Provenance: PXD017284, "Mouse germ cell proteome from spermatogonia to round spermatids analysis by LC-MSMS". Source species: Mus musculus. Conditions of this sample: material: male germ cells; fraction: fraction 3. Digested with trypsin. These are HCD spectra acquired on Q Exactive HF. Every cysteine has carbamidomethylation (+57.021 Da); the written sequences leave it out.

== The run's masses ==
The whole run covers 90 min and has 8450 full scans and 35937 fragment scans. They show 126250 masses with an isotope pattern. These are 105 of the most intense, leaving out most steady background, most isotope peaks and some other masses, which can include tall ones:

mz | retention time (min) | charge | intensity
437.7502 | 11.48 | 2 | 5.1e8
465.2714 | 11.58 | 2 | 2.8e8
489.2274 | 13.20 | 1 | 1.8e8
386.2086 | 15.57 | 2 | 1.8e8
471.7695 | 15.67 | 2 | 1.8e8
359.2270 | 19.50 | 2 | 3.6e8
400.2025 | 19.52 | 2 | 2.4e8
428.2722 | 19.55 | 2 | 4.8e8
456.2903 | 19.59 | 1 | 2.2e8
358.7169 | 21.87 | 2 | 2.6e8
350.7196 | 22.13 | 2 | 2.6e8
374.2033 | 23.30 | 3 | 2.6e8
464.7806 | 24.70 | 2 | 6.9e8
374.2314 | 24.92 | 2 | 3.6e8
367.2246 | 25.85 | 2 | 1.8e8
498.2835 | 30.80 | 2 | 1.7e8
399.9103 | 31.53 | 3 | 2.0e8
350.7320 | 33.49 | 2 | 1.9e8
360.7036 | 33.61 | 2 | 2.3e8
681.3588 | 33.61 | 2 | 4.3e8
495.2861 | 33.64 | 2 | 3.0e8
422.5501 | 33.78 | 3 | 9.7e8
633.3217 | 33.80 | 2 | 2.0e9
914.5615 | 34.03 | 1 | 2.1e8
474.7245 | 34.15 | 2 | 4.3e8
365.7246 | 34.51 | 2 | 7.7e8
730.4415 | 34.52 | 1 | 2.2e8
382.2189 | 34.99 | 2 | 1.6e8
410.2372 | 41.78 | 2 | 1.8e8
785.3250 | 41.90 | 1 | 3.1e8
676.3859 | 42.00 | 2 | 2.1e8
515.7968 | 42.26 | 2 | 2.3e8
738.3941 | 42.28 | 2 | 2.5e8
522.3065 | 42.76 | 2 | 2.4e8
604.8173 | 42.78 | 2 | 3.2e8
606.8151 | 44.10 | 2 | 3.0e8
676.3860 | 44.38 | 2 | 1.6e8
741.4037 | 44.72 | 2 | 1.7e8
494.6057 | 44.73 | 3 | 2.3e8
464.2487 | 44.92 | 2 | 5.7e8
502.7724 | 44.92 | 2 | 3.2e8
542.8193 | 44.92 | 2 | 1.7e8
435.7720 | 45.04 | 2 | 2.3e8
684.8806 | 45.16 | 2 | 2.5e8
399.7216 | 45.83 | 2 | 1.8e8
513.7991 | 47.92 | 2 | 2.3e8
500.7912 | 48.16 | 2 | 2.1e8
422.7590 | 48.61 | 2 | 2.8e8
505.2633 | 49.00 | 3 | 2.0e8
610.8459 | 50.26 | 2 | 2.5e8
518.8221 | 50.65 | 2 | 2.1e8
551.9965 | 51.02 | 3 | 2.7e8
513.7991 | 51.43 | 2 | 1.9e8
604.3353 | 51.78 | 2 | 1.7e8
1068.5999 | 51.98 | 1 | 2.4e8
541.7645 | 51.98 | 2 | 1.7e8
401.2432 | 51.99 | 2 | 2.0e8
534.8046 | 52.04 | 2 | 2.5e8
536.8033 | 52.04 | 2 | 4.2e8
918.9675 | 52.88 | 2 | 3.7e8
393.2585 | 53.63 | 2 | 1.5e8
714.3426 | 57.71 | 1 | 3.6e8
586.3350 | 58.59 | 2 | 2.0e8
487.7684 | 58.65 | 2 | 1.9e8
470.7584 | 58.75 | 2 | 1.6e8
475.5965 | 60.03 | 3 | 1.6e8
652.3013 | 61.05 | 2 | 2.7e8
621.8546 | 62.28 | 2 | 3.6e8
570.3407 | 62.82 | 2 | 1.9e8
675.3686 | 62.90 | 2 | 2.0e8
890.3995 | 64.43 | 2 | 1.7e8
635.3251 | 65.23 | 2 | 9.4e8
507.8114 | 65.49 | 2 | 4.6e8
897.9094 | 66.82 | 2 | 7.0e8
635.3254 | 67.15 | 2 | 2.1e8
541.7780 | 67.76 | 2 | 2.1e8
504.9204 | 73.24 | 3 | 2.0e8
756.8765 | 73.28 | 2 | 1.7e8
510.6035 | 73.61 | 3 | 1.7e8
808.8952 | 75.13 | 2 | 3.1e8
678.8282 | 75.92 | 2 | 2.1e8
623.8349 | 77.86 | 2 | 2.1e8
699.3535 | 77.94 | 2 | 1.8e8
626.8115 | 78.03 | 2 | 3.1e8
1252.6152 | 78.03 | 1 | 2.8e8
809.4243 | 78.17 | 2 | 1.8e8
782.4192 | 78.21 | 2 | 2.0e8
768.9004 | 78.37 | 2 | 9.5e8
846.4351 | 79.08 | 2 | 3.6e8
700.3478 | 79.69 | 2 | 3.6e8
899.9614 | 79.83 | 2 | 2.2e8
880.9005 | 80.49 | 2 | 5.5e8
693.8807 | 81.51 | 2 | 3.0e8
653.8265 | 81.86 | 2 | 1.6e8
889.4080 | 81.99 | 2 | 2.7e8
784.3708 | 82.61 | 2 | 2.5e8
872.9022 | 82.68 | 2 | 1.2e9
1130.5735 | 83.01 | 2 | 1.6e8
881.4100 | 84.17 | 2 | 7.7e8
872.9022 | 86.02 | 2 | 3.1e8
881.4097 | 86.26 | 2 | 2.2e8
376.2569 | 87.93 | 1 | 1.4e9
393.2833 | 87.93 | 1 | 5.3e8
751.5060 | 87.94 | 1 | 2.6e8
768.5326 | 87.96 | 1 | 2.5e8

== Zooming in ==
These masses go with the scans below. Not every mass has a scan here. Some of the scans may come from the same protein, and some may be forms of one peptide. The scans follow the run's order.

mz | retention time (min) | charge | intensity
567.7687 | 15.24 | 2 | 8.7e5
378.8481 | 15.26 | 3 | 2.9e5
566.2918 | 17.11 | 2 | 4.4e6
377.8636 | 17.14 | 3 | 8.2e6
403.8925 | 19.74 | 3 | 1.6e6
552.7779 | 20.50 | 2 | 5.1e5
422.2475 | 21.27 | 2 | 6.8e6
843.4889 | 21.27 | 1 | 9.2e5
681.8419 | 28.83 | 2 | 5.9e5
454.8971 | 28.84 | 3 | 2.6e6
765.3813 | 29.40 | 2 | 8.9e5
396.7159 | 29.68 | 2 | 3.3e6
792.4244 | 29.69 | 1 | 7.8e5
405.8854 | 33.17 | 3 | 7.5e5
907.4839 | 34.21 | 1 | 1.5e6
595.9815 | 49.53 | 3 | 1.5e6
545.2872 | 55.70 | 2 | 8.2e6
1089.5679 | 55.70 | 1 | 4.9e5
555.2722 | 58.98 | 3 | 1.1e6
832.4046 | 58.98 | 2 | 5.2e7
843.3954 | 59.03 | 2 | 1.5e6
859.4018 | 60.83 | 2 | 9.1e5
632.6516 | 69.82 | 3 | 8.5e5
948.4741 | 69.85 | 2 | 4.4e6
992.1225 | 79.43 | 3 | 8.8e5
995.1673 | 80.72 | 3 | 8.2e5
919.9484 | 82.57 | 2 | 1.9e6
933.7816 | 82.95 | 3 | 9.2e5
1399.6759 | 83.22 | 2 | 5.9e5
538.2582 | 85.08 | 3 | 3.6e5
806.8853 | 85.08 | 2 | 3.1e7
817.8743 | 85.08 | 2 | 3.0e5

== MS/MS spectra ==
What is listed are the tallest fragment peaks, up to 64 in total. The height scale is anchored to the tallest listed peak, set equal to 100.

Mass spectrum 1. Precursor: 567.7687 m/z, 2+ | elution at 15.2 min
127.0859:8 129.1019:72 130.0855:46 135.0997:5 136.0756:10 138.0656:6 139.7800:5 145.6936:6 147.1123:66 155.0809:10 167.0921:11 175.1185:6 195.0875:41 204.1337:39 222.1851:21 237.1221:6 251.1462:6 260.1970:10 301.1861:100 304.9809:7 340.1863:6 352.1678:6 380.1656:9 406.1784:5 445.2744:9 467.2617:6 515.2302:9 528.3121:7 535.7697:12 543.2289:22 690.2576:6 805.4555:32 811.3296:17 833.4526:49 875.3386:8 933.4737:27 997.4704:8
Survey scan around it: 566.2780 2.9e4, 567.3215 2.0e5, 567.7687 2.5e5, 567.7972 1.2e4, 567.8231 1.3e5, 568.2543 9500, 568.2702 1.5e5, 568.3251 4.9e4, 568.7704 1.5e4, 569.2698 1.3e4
ID: HGGQYM[Oxidation]GQLK
ID confidence: high, 99%
Fragment annotation:
- 147.1123: y1
- 260.1970: y2
- 445.2744: y4
- 997.4704: y9
- 195.0875: b2
- 380.1656: b4
- 543.2289: b5
- 690.2576: b6
- 875.3386: b8
- 129.1019: y1-H2O
- 130.0855: y1-NH3
- 528.3121: y5-CH4SO
- 933.4737: y9-CH4SO
- 167.0921: a2
- 352.1678: a4
- 515.2302: a5
- 535.7697: prec-CH4SO 2+
- 136.0756: immonium Y

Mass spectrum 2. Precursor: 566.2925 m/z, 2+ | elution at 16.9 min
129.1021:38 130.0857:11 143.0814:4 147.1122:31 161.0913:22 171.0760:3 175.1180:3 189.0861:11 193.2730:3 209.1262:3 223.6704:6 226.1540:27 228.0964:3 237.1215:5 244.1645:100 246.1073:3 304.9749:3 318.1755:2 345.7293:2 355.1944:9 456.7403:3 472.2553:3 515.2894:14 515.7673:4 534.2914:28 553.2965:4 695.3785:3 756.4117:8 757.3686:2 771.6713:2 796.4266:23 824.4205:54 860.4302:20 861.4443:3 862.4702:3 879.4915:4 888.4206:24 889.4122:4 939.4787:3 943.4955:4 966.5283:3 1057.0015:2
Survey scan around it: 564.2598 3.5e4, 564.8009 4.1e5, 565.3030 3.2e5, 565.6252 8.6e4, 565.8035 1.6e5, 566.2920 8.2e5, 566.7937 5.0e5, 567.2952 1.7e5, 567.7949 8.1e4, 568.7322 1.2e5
ID: TSGLRPM[Oxidation]EPK
ID confidence: high, 99%
Fragment annotation:
- 147.1122: y1
- 244.1645: y2
- 943.4955: y8
- 472.2553: y8 2+
- 515.7673: y9 2+
- 189.0861: b2
- 246.1073: b3
- 515.2894: b5
- 888.4206: b8
- 129.1021: y1-H2O
- 130.0857: y1-NH3
- 226.1540: y2-H2O
- 355.1944: y3-H2O
- 553.2965: y5-CH4SO
- 966.5283: y9-CH4SO
- 171.0760: b2-H2O
- 228.0964: b3-H2O
- 695.3785: b7-CH4SO
- 824.4205: b8-CH4SO
- 161.0913: a2
- 860.4302: a8
- 534.2914: prec-CH4SO 2+

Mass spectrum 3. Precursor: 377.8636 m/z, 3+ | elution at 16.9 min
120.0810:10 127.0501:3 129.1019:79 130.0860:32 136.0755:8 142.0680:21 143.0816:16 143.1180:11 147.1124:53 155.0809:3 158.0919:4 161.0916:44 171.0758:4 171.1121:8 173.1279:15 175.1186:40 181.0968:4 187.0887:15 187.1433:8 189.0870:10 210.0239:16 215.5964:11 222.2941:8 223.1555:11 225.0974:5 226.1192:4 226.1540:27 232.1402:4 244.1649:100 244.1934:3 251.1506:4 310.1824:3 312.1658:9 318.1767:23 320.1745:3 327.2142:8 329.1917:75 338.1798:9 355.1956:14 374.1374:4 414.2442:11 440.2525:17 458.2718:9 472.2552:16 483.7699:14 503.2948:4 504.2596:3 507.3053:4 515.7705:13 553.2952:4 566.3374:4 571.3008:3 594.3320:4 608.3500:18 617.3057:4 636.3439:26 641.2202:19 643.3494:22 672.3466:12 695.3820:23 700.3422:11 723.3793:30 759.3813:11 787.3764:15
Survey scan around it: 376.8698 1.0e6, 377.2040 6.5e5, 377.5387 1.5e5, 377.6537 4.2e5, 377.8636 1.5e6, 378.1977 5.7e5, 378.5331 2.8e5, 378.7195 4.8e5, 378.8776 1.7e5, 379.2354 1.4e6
The same neutral mass as scan 2, in a different charge state and at about the same time. The peaks in common include scan 2's b2, y1, y2, y8 2+ and y9 2+.
ID: TSGLRPM[Oxidation]EPK
ID confidence: high, 99%
Fragment annotation:
- 147.1124: y1
- 244.1649: y2
- 472.2552: y8 2+
- 515.7705: y9 2+
- 189.0870: b2
- 759.3813: b7
- 129.1019: y1-H2O
- 130.0860: y1-NH3
- 226.1540: y2-H2O
- 355.1956: y3-H2O
- 553.2952: y5-CH4SO
- 440.2525: y8-CH4SO 2+
- 483.7699: y9-CH4SO 2+
- 171.0758: b2-H2O
- 594.3320: b6-H2O
- 695.3820: b7-CH4SO
- 161.0916: a2
- 327.2142: int. GLR
- 374.1374: int. PM[Oxidation]E
- 414.2442: int. SGLR

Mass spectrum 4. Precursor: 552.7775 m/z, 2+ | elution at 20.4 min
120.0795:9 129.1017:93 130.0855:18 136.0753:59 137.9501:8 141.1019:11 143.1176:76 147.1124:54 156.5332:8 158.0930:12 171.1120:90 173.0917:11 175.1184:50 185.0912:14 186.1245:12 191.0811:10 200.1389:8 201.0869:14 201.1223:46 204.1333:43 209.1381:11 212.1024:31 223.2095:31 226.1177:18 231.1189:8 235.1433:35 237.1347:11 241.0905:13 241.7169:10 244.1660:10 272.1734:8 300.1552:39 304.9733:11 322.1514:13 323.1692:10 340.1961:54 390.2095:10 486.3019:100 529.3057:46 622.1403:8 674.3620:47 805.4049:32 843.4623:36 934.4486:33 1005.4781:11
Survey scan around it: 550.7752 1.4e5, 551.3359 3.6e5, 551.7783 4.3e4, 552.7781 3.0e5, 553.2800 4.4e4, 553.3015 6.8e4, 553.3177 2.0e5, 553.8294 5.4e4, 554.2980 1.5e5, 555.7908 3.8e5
ID: VAEMGMPNKK
ID confidence: high, 99%
Fragment annotation:
- 147.1124: y1
- 486.3019: y4
- 674.3620: y6
- 805.4049: y7
- 934.4486: y8
- 1005.4781: y9
- 171.1120: b2
- 300.1552: b3
- 129.1017: y1-H2O
- 130.0855: y1-NH3
- 143.1176: a2
- 340.1961: int. PNK

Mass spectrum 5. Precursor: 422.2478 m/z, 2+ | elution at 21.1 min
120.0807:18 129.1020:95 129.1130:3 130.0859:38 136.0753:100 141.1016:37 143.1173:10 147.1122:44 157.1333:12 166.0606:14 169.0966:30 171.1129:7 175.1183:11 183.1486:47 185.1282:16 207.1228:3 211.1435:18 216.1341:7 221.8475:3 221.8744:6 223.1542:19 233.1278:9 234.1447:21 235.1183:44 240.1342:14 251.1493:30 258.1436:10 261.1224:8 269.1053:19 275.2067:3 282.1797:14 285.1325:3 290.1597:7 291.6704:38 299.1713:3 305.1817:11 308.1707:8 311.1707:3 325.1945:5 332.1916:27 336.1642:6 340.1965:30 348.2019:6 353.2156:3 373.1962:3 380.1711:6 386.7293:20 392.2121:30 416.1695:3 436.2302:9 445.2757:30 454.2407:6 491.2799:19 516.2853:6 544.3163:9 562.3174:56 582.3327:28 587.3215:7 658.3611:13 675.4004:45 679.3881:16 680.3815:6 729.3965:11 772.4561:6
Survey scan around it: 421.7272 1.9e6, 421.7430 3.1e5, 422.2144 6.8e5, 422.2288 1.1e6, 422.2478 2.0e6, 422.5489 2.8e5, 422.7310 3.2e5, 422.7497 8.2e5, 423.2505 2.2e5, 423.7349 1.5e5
ID: APLAVSASK
ID confidence: high, 99%
Fragment annotation:
- 147.1122: y1
- 234.1447: y2
- 305.1817: y3
- 392.2121: y4
- 491.2799: y5
- 562.3174: y6
- 675.4004: y7
- 772.4561: y8
- 386.7293: y8 2+
- 169.0966: b2
- 282.1797: b3
- 353.2156: b4
- 129.1020: y1-H2O
- 130.0859: y1-NH3
- 216.1341: y2-H2O
- 141.1016: a2
- 240.1342: int. AVS-H2O
- 258.1436: int. AVS

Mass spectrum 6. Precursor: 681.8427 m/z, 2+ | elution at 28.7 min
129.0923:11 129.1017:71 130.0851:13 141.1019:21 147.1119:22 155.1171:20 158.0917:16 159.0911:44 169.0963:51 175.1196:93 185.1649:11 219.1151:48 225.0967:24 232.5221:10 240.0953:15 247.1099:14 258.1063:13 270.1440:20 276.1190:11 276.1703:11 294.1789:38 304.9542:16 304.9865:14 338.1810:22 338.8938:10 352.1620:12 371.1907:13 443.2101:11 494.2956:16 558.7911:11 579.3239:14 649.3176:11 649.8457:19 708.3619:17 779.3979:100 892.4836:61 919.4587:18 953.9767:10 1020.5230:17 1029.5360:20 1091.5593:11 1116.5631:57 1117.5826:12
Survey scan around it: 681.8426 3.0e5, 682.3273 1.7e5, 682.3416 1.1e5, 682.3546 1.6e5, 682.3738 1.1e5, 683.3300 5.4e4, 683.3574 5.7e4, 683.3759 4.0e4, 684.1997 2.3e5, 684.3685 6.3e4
ID: M[Oxidation]VSHLAEEFKR
ID confidence: high, 99%
Fragment annotation:
- 175.1196: y1
- 579.3239: y4
- 708.3619: y5
- 779.3979: y6
- 892.4836: y7
- 1029.5360: y8
- 1116.5631: y9
- 558.7911: y9 2+
- 247.1099: b2
- 158.0917: y1-NH3
- 270.1440: b3-CH4SO
- 219.1151: a2
- 649.8457: prec-CH4SO 2+
- 225.0967: int. SH
- 276.1703: int. FK
- 338.1810: int. SHL
- 443.2101: int. LAEE

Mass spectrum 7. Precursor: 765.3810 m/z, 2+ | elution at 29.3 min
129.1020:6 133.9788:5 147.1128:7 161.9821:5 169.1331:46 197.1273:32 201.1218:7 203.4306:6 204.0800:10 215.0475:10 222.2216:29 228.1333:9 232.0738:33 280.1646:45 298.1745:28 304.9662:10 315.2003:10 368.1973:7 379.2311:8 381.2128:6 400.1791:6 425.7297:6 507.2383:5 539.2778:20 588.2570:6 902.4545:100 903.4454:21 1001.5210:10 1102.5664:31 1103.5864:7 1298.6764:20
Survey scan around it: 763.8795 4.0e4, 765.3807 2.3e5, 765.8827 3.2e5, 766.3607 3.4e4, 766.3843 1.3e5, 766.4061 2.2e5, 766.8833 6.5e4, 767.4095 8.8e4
ID: ACPVTVPSSQSTPAK
ID confidence: fairly high, 90%
Fragment annotation:
- 147.1128: y1
- 315.2003: y3
- 902.4545: y9
- 1001.5210: y10
- 1102.5664: y11
- 1298.6764: y13
- 232.0738: b2
- 129.1020: y1-H2O
- 201.1218: y2-NH3
- 298.1745: y3-NH3
- 204.0800: a2
- 169.1331: int. PV-CO
- 197.1273: int. PV
- 400.1791: int. PSSQ
- 588.2570: int. PSSQST

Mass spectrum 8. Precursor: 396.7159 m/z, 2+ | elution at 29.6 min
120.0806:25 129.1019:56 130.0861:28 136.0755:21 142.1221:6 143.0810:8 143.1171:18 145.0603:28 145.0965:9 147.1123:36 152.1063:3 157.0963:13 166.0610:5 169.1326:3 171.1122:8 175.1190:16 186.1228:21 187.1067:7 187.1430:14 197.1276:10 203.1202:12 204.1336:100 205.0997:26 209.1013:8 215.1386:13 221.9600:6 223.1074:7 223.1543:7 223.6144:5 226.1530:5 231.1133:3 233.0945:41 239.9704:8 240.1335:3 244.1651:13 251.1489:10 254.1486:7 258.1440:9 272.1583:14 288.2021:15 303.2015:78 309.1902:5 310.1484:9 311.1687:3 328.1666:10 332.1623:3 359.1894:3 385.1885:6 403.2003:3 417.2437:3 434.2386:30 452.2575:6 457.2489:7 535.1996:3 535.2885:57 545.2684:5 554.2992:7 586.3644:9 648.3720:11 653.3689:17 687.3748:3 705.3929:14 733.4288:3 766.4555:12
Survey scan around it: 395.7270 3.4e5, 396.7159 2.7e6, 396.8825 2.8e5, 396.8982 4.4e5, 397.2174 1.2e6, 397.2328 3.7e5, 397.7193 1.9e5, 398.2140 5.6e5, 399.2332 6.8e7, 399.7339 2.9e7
ID: SGLTMVGK
ID confidence: high, 99%
Fragment annotation:
- 147.1123: y1
- 204.1336: y2
- 303.2015: y3
- 434.2386: y4
- 535.2885: y5
- 648.3720: y6
- 705.3929: y7
- 145.0603: b2
- 258.1440: b3
- 359.1894: b4
- 129.1019: y1-H2O
- 130.0861: y1-NH3
- 186.1228: y2-H2O
- 187.1067: y2-NH3
- 240.1335: b3-H2O
- 143.1171: int. GL-CO
- 157.0963: int. VG
- 171.1122: int. GL
- 187.1430: int. LT-CO
- 197.1276: int. LT-H2O
- 203.1202: int. MV-CO
- 205.0997: int. TM-CO
- 215.1386: int. LT
- 231.1133: int. MV
- 233.0945: int. TM
- 254.1486: int. GLT-H2O
- 272.1583: int. GLT
- 332.1623: int. TMV
- 403.2003: int. GLTM

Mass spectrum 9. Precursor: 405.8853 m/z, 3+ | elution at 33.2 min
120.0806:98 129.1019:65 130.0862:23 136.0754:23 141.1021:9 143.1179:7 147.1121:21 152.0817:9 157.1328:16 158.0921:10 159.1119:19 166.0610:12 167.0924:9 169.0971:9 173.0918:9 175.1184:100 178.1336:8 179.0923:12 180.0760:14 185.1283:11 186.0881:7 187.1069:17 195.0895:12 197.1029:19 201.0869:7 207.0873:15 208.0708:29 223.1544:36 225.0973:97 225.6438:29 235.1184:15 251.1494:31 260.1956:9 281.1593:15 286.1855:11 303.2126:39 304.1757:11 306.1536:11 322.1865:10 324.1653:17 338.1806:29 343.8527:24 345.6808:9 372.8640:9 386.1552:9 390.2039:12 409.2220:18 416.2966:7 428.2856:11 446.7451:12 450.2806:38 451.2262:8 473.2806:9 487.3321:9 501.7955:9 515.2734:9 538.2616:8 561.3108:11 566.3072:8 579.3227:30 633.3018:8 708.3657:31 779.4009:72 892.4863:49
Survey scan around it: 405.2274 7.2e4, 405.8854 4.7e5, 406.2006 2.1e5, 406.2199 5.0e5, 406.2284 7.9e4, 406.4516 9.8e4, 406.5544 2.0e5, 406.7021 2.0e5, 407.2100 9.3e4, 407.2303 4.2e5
Relative to scan 6, the neutral mass is about 147.04 Da lighter. Shared peaks include that scan's y1, y4, y5, y6 and y7.
ID: VSHLAEEFKR
ID confidence: high, 99%
Fragment annotation:
- 175.1184: y1
- 303.2126: y2
- 450.2806: y3
- 225.6438: y3 2+
- 579.3227: y4
- 708.3657: y5
- 779.4009: y6
- 390.2039: y6 2+
- 892.4863: y7
- 446.7451: y7 2+
- 515.2734: y8 2+
- 343.8527: y8 3+
- 372.8640: y9 3+
- 187.1069: b2
- 324.1653: b3
- 158.0921: y1-NH3
- 286.1855: y2-NH3
- 561.3108: y4-H2O
- 281.1593: y4-H2O 2+
- 345.6808: y5-H2O 2+
- 169.0971: b2-H2O
- 306.1536: b3-H2O
- 159.1119: a2
- 157.1328: int. LA-CO
- 173.0918: int. AE-CO
- 185.1283: int. LA
- 197.1029: int. SH-CO
- 201.0869: int. AE
- 207.0873: int. SH-H2O
- 223.1544: int. HL-CO
- 225.0973: int. SH
- 251.1494: int. HL
- 322.1865: int. HLA
- 338.1806: int. SHL
- 451.2262: int. HLAE
- 120.0806: immonium F

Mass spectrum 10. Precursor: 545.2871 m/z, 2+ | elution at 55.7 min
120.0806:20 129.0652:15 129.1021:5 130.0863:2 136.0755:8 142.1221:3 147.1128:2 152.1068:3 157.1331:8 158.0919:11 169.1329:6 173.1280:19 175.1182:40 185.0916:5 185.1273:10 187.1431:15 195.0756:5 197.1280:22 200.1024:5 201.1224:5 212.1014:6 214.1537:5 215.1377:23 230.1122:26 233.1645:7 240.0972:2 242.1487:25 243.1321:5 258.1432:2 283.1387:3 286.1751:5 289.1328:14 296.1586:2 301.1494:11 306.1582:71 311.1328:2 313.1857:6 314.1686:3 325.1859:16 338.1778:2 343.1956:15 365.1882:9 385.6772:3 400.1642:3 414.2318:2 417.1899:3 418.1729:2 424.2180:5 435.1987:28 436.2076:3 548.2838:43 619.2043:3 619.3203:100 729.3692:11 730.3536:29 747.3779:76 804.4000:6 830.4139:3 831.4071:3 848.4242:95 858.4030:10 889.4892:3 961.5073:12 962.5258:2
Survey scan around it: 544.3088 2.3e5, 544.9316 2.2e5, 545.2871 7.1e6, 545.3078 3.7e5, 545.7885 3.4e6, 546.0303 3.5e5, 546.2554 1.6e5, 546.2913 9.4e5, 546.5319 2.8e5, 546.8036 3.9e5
ID: GALTQALEMR
ID confidence: high, 99%
Fragment annotation:
- 175.1182: y1
- 306.1582: y2
- 435.1987: y3
- 548.2838: y4
- 619.3203: y5
- 747.3779: y6
- 848.4242: y7
- 961.5073: y8
- 129.0652: b2
- 242.1487: b3
- 343.1956: b4
- 158.0919: y1-NH3
- 289.1328: y2-NH3
- 417.1899: y3-H2O
- 418.1729: y3-NH3
- 729.3692: y6-H2O
- 730.3536: y6-NH3
- 365.1882: y6-H2O 2+
- 830.4139: y7-H2O
- 325.1859: b4-H2O
- 214.1537: a3
- 157.1331: int. AL-CO
- 185.1273: int. AL
- 187.1431: int. LT-CO
- 197.1280: int. LT-H2O
- 200.1024: int. QA
- 212.1014: int. TQ-H2O
- 215.1377: int. LT
- 230.1122: int. TQ
- 243.1321: int. LE
- 283.1387: int. TQA-H2O
- 286.1751: int. ALT
- 296.1586: int. ALE-H2O
- 301.1494: int. TQA
- 313.1857: int. QAL
- 314.1686: int. ALE
- 414.2318: int. ALTQ

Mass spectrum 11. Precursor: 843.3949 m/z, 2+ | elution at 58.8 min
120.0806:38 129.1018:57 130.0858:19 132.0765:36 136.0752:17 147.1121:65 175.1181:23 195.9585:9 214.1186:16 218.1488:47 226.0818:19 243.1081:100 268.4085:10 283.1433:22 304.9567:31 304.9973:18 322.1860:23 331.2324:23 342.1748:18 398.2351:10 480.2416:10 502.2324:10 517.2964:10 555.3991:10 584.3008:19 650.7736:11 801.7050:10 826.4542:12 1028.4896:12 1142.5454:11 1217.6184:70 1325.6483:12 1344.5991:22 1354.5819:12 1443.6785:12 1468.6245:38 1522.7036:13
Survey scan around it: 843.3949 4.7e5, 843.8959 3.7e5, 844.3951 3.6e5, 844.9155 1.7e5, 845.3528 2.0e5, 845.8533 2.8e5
ID: NQVAMNPTNTIFDAK with a sodium ion in place of a proton (+21.982 Da) (unlocalised)
ID confidence: fairly high, 90%
Fragment annotation:
- 147.1121: y1
- 218.1488: y2
- 502.2324: y4
- 1028.4896: y9
- 1142.5454: y10
- 1344.5991: y12
- 1443.6785: y13
- 243.1081: b2
- 342.1748: b3
- 1468.6245: b13
- 129.1018: y1-H2O
- 130.0858: y1-NH3
- 226.0818: b2-NH3
- 120.0806: immonium F

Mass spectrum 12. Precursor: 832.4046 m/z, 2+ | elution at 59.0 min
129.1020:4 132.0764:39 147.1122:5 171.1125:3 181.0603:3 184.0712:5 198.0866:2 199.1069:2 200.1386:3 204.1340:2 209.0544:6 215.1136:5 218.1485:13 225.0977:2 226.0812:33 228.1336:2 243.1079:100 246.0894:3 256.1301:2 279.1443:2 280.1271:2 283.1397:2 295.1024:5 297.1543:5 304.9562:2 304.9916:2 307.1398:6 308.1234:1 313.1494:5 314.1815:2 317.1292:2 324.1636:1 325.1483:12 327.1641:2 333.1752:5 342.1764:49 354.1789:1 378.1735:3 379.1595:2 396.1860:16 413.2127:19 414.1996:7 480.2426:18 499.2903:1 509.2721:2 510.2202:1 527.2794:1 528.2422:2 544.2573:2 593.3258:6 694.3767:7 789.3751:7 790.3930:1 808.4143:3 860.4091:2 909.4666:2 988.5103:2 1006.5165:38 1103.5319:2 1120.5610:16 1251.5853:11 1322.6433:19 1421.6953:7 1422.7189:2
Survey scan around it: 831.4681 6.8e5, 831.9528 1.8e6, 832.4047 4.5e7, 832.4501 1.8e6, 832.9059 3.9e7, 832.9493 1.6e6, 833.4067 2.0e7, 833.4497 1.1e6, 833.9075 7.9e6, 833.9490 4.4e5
Compared with scan 11, the neutral mass is about 21.98 Da lighter. Recurring here: that scan's b2, b3, y1 and y2. Shifted by that mass: scan 11's y4 to 480.2426, y9 to 1006.5165, y10 to 1120.5610, y12 to 1322.6433, y13 to 1421.6953.
ID: NQVAMNPTNTIFDAK
ID confidence: high, 99%
Fragment annotation:
- 147.1122: y1
- 218.1485: y2
- 333.1752: y3
- 480.2426: y4
- 593.3258: y5
- 694.3767: y6
- 808.4143: y7
- 909.4666: y8
- 1006.5165: y9
- 1120.5610: y10
- 1251.5853: y11
- 1322.6433: y12
- 1421.6953: y13
- 243.1079: b2
- 342.1764: b3
- 413.2127: b4
- 544.2573: b5
- 129.1020: y1-H2O
- 200.1386: y2-H2O
- 988.5103: y9-H2O
- 1103.5319: y10-NH3
- 225.0977: b2-H2O
- 226.0812: b2-NH3
- 324.1636: b3-H2O
- 325.1483: b3-NH3
- 396.1860: b4-NH3
- 215.1136: a2
- 314.1815: a3
- 171.1125: int. VA
- 199.1069: int. PT
- 228.1336: int. QV
- 246.0894: int. MN
- 313.1494: int. NPT
- 317.1292: int. AMN
- 414.1996: int. PTNT
- 527.2794: int. PTNTI

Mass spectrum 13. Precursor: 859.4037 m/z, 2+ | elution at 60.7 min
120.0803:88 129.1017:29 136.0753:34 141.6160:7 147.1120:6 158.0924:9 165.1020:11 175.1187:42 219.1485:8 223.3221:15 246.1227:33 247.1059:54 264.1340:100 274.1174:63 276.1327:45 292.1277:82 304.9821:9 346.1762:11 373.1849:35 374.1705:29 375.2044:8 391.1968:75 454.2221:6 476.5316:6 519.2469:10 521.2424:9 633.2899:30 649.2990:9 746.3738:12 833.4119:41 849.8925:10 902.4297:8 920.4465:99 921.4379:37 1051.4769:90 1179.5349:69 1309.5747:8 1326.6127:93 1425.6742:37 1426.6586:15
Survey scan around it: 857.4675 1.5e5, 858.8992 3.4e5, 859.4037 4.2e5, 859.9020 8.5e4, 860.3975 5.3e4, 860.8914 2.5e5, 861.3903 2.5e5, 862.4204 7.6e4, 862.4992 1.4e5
ID: QYVFQMSSLNSQER as its M+1 isotope
ID confidence: high, 99%
Fragment annotation:
- 175.1187: y1
- 519.2469: y4
- 633.2899: y5
- 746.3738: y6
- 833.4119: y7
- 920.4465: y8
- 1051.4769: y9
- 1179.5349: y10
- 1326.6127: y11
- 1425.6742: y12
- 292.1277: b2
- 391.1968: b3
- 158.0924: y1-NH3
- 902.4297: y8-H2O
- 1309.5747: y11-NH3
- 274.1174: b2-H2O
- 373.1849: b3-H2O
- 374.1705: b3-NH3
- 521.2424: b4-NH3
- 649.2990: b5-NH3
- 264.1340: a2
- 849.8925: prec-H2O 2+
- 276.1327: int. FQ
- 120.0803: immonium F
- 136.0753: immonium Y

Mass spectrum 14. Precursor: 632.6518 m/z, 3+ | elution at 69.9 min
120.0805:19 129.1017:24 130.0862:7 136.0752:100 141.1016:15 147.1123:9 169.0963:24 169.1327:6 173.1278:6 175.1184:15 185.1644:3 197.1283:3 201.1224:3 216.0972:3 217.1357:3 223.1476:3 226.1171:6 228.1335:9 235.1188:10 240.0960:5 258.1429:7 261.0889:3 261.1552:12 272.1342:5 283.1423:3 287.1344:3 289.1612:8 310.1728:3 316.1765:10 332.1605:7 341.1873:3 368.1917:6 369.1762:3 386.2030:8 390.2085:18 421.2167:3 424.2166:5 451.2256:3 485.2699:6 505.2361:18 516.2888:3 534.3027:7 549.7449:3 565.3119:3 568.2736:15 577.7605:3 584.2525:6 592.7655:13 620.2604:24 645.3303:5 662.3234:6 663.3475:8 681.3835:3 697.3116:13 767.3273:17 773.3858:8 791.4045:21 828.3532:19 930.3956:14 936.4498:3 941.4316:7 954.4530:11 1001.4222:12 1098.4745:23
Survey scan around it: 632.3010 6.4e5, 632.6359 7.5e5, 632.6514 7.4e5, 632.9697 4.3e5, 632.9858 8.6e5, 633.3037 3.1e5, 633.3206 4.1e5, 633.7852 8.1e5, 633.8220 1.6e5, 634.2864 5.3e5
ID: VQSAVITVPAYFN[Deamidated]DSQR
ID confidence: high, 99%
Fragment annotation:
- 175.1184: y1
- 390.2085: y3
- 505.2361: y4
- 620.2604: y5
- 767.3273: y6
- 930.3956: y7
- 1001.4222: y8
- 1098.4745: y9
- 549.7449: y9 2+
- 791.4045: y14 2+
- 228.1335: b2
- 386.2030: b4
- 485.2699: b5
- 368.1917: b4-H2O
- 369.1762: b4-NH3
- 681.3835: b7-H2O
- 141.1016: int. PA-CO
- 169.0963: int. PA
- 169.1327: int. VP-CO
- 173.1278: int. TV-CO
- 197.1283: int. VP
- 201.1224: int. TV
- 216.0972: int. QS
- 258.1429: int. SAV
- 287.1344: int. QSA
- 332.1605: int. PAY
- 120.0805: immonium F
- 136.0752: immonium Y

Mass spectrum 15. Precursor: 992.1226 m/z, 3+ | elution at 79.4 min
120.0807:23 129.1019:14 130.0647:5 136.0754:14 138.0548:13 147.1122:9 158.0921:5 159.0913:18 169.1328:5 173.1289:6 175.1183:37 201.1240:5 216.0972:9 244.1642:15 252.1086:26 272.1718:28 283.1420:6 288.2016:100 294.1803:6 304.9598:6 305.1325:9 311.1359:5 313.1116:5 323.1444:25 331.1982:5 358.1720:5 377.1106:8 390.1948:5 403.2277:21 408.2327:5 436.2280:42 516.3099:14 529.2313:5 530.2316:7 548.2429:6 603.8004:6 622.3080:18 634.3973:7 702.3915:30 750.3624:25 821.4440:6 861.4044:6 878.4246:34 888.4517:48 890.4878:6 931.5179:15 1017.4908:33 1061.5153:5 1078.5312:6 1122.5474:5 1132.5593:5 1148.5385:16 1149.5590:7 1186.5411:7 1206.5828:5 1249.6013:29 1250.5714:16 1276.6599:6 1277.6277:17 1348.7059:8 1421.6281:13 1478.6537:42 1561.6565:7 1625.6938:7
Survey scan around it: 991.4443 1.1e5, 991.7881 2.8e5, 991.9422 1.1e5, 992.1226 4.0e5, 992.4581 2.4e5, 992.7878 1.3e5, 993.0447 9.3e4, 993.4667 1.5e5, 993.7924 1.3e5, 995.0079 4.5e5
ID: HNAIWQQISAGAAM[Oxidation]GGDTMEGEWIDLR as its M+1 isotope
ID confidence: high, 99%
Fragment annotation:
- 175.1183: y1
- 288.2016: y2
- 403.2277: y3
- 516.3099: y4
- 702.3915: y5
- 888.4517: y7
- 1017.4908: y8
- 1148.5385: y9
- 1249.6013: y10
- 1421.6281: y12
- 1478.6537: y13
- 1625.6938: y14
- 252.1086: b2
- 323.1444: b3
- 436.2280: b4
- 622.3080: b5
- 750.3624: b6
- 878.4246: b7
- 1078.5312: b9
- 1149.5590: b10
- 1206.5828: b11
- 603.8004: b11 2+
- 1277.6277: b12
- 158.0921: y1-NH3
- 305.1325: b3-H2O
- 861.4044: b7-NH3
- 1061.5153: b9-NH3
- 1132.5593: b10-NH3
- 408.2327: a4
- 173.1289: int. IS-CO
- 201.1240: int. IS
- 216.0972: int. SAG
- 377.1106: int. M[Oxidation]GGD
- 159.0913: immonium W

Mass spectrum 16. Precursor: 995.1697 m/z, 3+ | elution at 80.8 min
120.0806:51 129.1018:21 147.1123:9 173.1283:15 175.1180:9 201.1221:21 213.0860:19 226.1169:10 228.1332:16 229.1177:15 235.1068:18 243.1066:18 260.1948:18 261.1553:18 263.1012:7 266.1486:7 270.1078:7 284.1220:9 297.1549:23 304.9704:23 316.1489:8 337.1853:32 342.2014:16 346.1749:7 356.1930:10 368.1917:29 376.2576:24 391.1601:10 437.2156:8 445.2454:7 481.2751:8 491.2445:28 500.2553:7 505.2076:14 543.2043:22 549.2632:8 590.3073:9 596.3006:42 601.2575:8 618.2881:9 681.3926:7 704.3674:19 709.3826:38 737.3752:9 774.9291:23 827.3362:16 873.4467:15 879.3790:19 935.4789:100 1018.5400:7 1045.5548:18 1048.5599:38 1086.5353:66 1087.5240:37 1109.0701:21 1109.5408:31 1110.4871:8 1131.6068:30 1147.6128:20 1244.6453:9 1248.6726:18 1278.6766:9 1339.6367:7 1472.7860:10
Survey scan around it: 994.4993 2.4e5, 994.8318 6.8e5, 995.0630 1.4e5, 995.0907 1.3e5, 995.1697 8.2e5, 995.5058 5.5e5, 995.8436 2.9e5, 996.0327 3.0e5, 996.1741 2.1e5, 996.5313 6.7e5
ID: IDLPAGAAPPAAPDAGSDFTVIPTFVTENK as its M+1 isotope
ID confidence: fairly high, 90%
Fragment annotation:
- 147.1123: y1
- 261.1553: y2
- 491.2445: y4
- 590.3073: y5
- 737.3752: y6
- 935.4789: y8
- 1048.5599: y9
- 1147.6128: y10
- 1248.6726: y11
- 229.1177: b2
- 342.2014: b3
- 709.3826: b8
- 1045.5548: b12
- 129.1018: y1-H2O
- 201.1221: a2
- 681.3926: a8
- 226.1169: int. PAG
- 266.1486: int. APP
- 284.1220: int. APD
- 297.1549: int. PAGA
- 337.1853: int. AAPP
- 346.1749: int. PTF
- 368.1917: int. PAGAA
- 445.2454: int. PTFV
- 543.2043: int. PDAGSD
- 549.2632: int. PPAAPD
- 120.0806: immonium F

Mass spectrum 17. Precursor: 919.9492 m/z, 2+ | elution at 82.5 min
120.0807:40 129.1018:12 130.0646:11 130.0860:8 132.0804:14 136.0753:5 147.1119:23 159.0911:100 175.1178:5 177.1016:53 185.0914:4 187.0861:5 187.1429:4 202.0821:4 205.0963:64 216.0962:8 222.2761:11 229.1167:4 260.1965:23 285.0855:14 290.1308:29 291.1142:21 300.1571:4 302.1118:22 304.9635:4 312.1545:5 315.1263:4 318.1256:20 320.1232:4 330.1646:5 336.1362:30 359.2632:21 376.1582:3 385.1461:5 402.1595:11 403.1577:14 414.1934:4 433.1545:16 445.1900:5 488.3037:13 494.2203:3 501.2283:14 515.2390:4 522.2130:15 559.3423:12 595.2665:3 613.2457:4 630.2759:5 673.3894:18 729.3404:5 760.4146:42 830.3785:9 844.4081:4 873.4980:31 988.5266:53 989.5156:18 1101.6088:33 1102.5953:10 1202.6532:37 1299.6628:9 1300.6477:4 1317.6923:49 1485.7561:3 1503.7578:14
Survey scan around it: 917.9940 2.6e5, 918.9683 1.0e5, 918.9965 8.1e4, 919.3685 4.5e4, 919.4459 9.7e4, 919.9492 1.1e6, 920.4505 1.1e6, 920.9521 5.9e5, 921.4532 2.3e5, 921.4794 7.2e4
ID: GFMWDTLDLSNAEVLK
ID confidence: high, 99%
Fragment annotation:
- 147.1119: y1
- 260.1965: y2
- 359.2632: y3
- 488.3037: y4
- 559.3423: y5
- 673.3894: y6
- 760.4146: y7
- 873.4980: y8
- 988.5266: y9
- 1101.6088: y10
- 1202.6532: y11
- 1317.6923: y12
- 1503.7578: y13
- 205.0963: b2
- 336.1362: b3
- 522.2130: b4
- 129.1018: y1-H2O
- 130.0860: y1-NH3
- 1299.6628: y12-H2O
- 1300.6477: y12-NH3
- 1485.7561: y13-H2O
- 187.0861: b2-H2O
- 318.1256: b3-H2O
- 177.1016: a2
- 494.2203: a4
- 202.0821: int. SN
- 229.1167: int. LD
- 302.1118: int. WD
- 312.1545: int. DTL-H2O
- 315.1263: int. NAE
- 330.1646: int. DTL
- 385.1461: int. WDT-H2O
- 402.1595: int. SNAE
- 403.1577: int. WDT
- 414.1934: int. NAEV
- 433.1545: int. MWD
- 445.1900: int. DTLD
- 120.0807: immonium F
- 159.0911: immonium W

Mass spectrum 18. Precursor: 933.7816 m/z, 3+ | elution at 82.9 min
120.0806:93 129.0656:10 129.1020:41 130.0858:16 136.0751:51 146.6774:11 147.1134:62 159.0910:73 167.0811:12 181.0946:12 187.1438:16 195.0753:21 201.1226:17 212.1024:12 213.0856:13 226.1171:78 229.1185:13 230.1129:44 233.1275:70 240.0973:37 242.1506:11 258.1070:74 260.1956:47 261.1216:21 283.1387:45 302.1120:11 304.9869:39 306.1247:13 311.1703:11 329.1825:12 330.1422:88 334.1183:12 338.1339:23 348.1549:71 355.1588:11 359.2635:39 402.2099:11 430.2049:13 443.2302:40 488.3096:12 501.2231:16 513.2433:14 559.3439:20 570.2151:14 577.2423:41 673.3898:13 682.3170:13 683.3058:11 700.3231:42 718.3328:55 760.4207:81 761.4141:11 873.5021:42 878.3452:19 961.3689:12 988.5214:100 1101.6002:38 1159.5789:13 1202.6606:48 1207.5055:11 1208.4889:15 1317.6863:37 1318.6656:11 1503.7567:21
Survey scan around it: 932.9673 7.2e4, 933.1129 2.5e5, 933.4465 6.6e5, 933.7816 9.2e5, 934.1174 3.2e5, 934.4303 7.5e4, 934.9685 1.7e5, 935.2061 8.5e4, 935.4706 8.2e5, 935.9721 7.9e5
ID: QEPYSLPQGFM[Oxidation]WDTLDLSNAEVLK as its M+2 isotope
ID confidence: high, 98%
Fragment annotation:
- 147.1134: y1
- 260.1956: y2
- 359.2635: y3
- 488.3096: y4
- 559.3439: y5
- 673.3898: y6
- 760.4207: y7
- 873.5021: y8
- 988.5214: y9
- 1101.6002: y10
- 1202.6606: y11
- 1317.6863: y12
- 1503.7567: y13
- 258.1070: b2
- 355.1588: b3
- 718.3328: b6
- 129.1020: y1-H2O
- 130.0858: y1-NH3
- 240.0973: b2-H2O
- 338.1339: b3-NH3
- 700.3231: b6-H2O
- 230.1129: a2
- 201.1226: int. SL
- 226.1171: int. PQ
- 229.1185: int. LD
- 233.1275: int. PY-CO
- 261.1216: int. PY
- 283.1387: int. PQG
- 302.1120: int. WD
- 306.1247: int. M[Oxidation]W-CO
- 330.1422: int. PYS-H2O
- 334.1183: int. M[Oxidation]W
- 348.1549: int. PYS
- 430.2049: int. PQGF
- 577.2423: int. PQGFM[Oxidation]
- 120.0806: immonium F
- 136.0751: immonium Y
- 159.0910: immonium W

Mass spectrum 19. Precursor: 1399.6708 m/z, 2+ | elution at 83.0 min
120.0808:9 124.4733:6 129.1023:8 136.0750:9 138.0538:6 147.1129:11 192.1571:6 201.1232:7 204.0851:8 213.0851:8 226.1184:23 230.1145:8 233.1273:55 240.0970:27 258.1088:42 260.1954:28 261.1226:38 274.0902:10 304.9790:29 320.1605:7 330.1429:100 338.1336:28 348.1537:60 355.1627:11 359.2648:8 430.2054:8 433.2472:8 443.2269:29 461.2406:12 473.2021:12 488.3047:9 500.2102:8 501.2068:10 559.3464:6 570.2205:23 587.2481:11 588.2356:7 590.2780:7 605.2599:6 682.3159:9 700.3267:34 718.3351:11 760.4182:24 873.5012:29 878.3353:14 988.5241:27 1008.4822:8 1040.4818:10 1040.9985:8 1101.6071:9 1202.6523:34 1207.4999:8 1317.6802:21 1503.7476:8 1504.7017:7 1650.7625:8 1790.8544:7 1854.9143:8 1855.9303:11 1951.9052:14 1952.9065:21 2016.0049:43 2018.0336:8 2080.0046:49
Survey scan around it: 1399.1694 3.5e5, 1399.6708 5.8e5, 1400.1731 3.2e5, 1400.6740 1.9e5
ID: QEPYSLPQGFM[Oxidation]WDTLDLSNAEVLK as its M+1 isotope
ID confidence: high, 99%
Fragment annotation:
- 147.1129: y1
- 260.1954: y2
- 359.2648: y3
- 488.3047: y4
- 559.3464: y5
- 760.4182: y7
- 873.5012: y8
- 988.5241: y9
- 1101.6071: y10
- 1202.6523: y11
- 1317.6802: y12
- 1503.7476: y13
- 1854.9143: y16
- 2080.0046: y18
- 258.1088: b2
- 355.1627: b3
- 605.2599: b5
- 718.3351: b6
- 129.1023: y1-H2O
- 2016.0049: y18-CH4SO
- 240.0970: b2-H2O
- 338.1336: b3-NH3
- 500.2102: b4-H2O
- 501.2068: b4-NH3
- 587.2481: b5-H2O
- 588.2356: b5-NH3
- 700.3267: b6-H2O
- 230.1145: a2
- 201.1232: int. SL
- 226.1184: int. PQ
- 233.1273: int. PY-CO
- 261.1226: int. PY
- 330.1429: int. PYS-H2O
- 348.1537: int. PYS
- 430.2054: int. PQGF
- 461.2406: int. PYSL
- 120.0808: immonium F
- 136.0750: immonium Y
- 1855.9303: y16 isotope

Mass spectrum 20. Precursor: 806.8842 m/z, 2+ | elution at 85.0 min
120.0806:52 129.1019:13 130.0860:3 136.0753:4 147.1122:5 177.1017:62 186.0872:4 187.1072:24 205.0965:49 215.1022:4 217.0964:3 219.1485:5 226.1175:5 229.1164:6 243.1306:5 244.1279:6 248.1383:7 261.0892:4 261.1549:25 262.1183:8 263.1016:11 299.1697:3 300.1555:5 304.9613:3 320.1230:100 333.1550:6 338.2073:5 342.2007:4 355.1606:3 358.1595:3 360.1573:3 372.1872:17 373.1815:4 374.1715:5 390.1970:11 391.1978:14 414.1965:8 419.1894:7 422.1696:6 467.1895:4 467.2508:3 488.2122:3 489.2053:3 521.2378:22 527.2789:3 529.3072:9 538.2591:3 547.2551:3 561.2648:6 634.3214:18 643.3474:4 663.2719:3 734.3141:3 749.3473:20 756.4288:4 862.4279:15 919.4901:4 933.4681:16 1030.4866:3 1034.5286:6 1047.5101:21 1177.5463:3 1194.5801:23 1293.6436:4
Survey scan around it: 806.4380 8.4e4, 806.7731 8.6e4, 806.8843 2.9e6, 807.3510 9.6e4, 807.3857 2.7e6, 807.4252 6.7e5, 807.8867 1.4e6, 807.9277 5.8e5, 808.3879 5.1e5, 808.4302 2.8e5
ID: GFDVFNALDLMENK
ID confidence: high, 99%
Fragment annotation:
- 147.1122: y1
- 261.1549: y2
- 390.1970: y3
- 521.2378: y4
- 634.3214: y5
- 749.3473: y6
- 862.4279: y7
- 933.4681: y8
- 1047.5101: y9
- 1194.5801: y10
- 1293.6436: y11
- 205.0965: b2
- 320.1230: b3
- 419.1894: b4
- 129.1019: y1-H2O
- 130.0860: y1-NH3
- 244.1279: y2-NH3
- 372.1872: y3-H2O
- 1030.4866: y9-NH3
- 1177.5463: y10-NH3
- 663.2719: b6-NH3
- 734.3141: b7-NH3
- 177.1017: a2
- 391.1978: a4
- 186.0872: int. NA
- 187.1072: int. DV-CO
- 215.1022: int. DV
- 229.1164: int. LD
- 261.0892: int. ME
- 262.1183: int. FN
- 263.1016: int. FD
- 299.1697: int. NAL
- 300.1555: int. ALD
- 333.1550: int. FNA
- 342.2007: int. LDL
- 360.1573: int. DLM
- 374.1715: int. LME
- 414.1965: int. NALD
- 488.2122: int. LMEN
- 120.0806: immonium F

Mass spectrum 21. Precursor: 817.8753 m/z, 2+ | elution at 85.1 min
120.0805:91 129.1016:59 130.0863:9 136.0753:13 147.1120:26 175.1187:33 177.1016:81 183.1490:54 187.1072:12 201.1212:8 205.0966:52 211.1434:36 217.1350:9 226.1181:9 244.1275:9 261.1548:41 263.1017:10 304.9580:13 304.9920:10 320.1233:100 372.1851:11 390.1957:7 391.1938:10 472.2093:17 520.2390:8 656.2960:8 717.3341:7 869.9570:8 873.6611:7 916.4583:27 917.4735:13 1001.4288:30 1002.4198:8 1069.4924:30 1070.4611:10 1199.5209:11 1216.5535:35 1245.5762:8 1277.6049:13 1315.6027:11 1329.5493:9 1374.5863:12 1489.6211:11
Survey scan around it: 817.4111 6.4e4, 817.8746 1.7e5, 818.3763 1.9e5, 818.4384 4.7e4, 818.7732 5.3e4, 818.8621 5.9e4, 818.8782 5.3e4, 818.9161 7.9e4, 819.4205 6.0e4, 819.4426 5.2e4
Compared with scan 20, this peptide measures about 21.98 Da heavier. The peaks in common include that scan's b2, b3, y1, y2 and y3. Moved by the same mass: scan 20's y9 to 1069.4924, y10 to 1216.5535.
ID: GFDVFNALDLMENK with a sodium ion in place of a proton (+21.982 Da) (unlocalised)
ID confidence: fairly high, 90%
Fragment annotation:
- 147.1120: y1
- 261.1548: y2
- 390.1957: y3
- 1069.4924: y9
- 1216.5535: y10
- 205.0966: b2
- 320.1233: b3
- 1001.4288: b9
- 1374.5863: b12
- 129.1016: y1-H2O
- 130.0863: y1-NH3
- 244.1275: y2-NH3
- 372.1851: y3-H2O
- 1199.5209: y10-NH3
- 177.1016: a2
- 263.1017: int. FD
- 120.0805: immonium F

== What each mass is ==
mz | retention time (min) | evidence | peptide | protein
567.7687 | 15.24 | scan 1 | HGGQYM[Oxidation]GQLK | Topbp1
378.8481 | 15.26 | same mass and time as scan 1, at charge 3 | HGGQYM[Oxidation]GQLK | Topbp1
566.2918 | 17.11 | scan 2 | TSGLRPM[Oxidation]EPK | Nmt2
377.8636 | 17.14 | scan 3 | TSGLRPM[Oxidation]EPK | Nmt2
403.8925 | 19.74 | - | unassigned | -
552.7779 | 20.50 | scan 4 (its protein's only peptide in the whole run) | VAEMGMPNKK | Ccp110 (rests on one peptide)
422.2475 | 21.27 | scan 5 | APLAVSASK | Topbp1
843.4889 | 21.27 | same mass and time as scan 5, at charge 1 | APLAVSASK | Topbp1
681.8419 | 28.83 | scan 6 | M[Oxidation]VSHLAEEFKR | Hspa2
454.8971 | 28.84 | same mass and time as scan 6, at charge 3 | M[Oxidation]VSHLAEEFKR | Hspa2
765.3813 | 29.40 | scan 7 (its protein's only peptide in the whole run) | ACPVTVPSSQSTPAK | Dtl (rests on one peptide)
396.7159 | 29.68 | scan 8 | SGLTMVGK | Bcas3
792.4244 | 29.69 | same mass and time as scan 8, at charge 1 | SGLTMVGK | Bcas3
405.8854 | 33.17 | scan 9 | VSHLAEEFKR | Hspa2
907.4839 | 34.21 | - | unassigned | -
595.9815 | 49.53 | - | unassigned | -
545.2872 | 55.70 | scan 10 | GALTQALEMR | Topbp1
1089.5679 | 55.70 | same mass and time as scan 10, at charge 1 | GALTQALEMR | Topbp1
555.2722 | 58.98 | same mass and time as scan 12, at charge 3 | NQVAMNPTNTIFDAK | Hspa2
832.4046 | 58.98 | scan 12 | NQVAMNPTNTIFDAK | Hspa2
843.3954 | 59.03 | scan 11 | NQVAMNPTNTIFDAK and a sodium ion in place of a proton (+21.982 Da), position not fixed by the fragments | Hspa2
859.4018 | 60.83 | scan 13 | QYVFQMSSLNSQER as its M+1 isotope | Topbp1
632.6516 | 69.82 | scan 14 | VQSAVITVPAYFN[Deamidated]DSQR | Hspa2
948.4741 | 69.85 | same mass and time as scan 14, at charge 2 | VQSAVITVPAYFN[Deamidated]DSQR | Hspa2
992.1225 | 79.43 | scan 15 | HNAIWQQISAGAAM[Oxidation]GGDTMEGEWIDLR as its M+1 isotope | Nmt2
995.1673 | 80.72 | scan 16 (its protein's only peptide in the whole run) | IDLPAGAAPPAAPDAGSDFTVIPTFVTENK as its M+1 isotope | Ccp110 (rests on one peptide)
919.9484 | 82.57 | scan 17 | GFMWDTLDLSNAEVLK | Nmt2
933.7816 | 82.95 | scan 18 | QEPYSLPQGFM[Oxidation]WDTLDLSNAEVLK as its M+2 isotope | Nmt2
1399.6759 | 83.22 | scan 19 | QEPYSLPQGFM[Oxidation]WDTLDLSNAEVLK as its M+1 isotope | Nmt2
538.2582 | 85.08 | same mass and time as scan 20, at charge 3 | GFDVFNALDLMENK | Nmt2 (or a close relative)
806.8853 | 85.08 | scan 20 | GFDVFNALDLMENK | Nmt2 (or a close relative)
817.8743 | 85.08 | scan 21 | GFDVFNALDLMENK and a sodium ion in place of a proton (+21.982 Da), position not fixed by the fragments | Nmt2 (or a close relative)

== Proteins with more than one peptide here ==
- Scans 1, 5, 10 and 13: 4 peptides of DNA topoisomerase 2-binding protein 1 (Topbp1, Q6ZQF0). These scans cover residues 225-234, 1016-1024, 1061-1070 and 1263-1276 of its 1515 residues.
- Scans 2, 3, 15, 17, 18, 19, 20 and 21: 5 peptides of Glycylpeptide N-tetradecanoyltransferase 2 (Nmt2, O70311). These scans cover residues 83-109, 180-203, 368-377 and 479-492 of its 529 residues. 1 of the peptides could also come from a close relative.
- Scans 4 and 16: 2 peptides of Centriolar coiled-coil protein of 110 kDa (Ccp110, Q7TSH4). These scans cover residues 322-351 and 919-928 of its 1004 residues.
- Scans 6, 9, 11, 12 and 14: 4 peptides of Heat shock-related 70 kDa protein 2 (Hspa2, P17156). These scans cover residues 58-72, 140-156 and 240-250 of its 633 residues.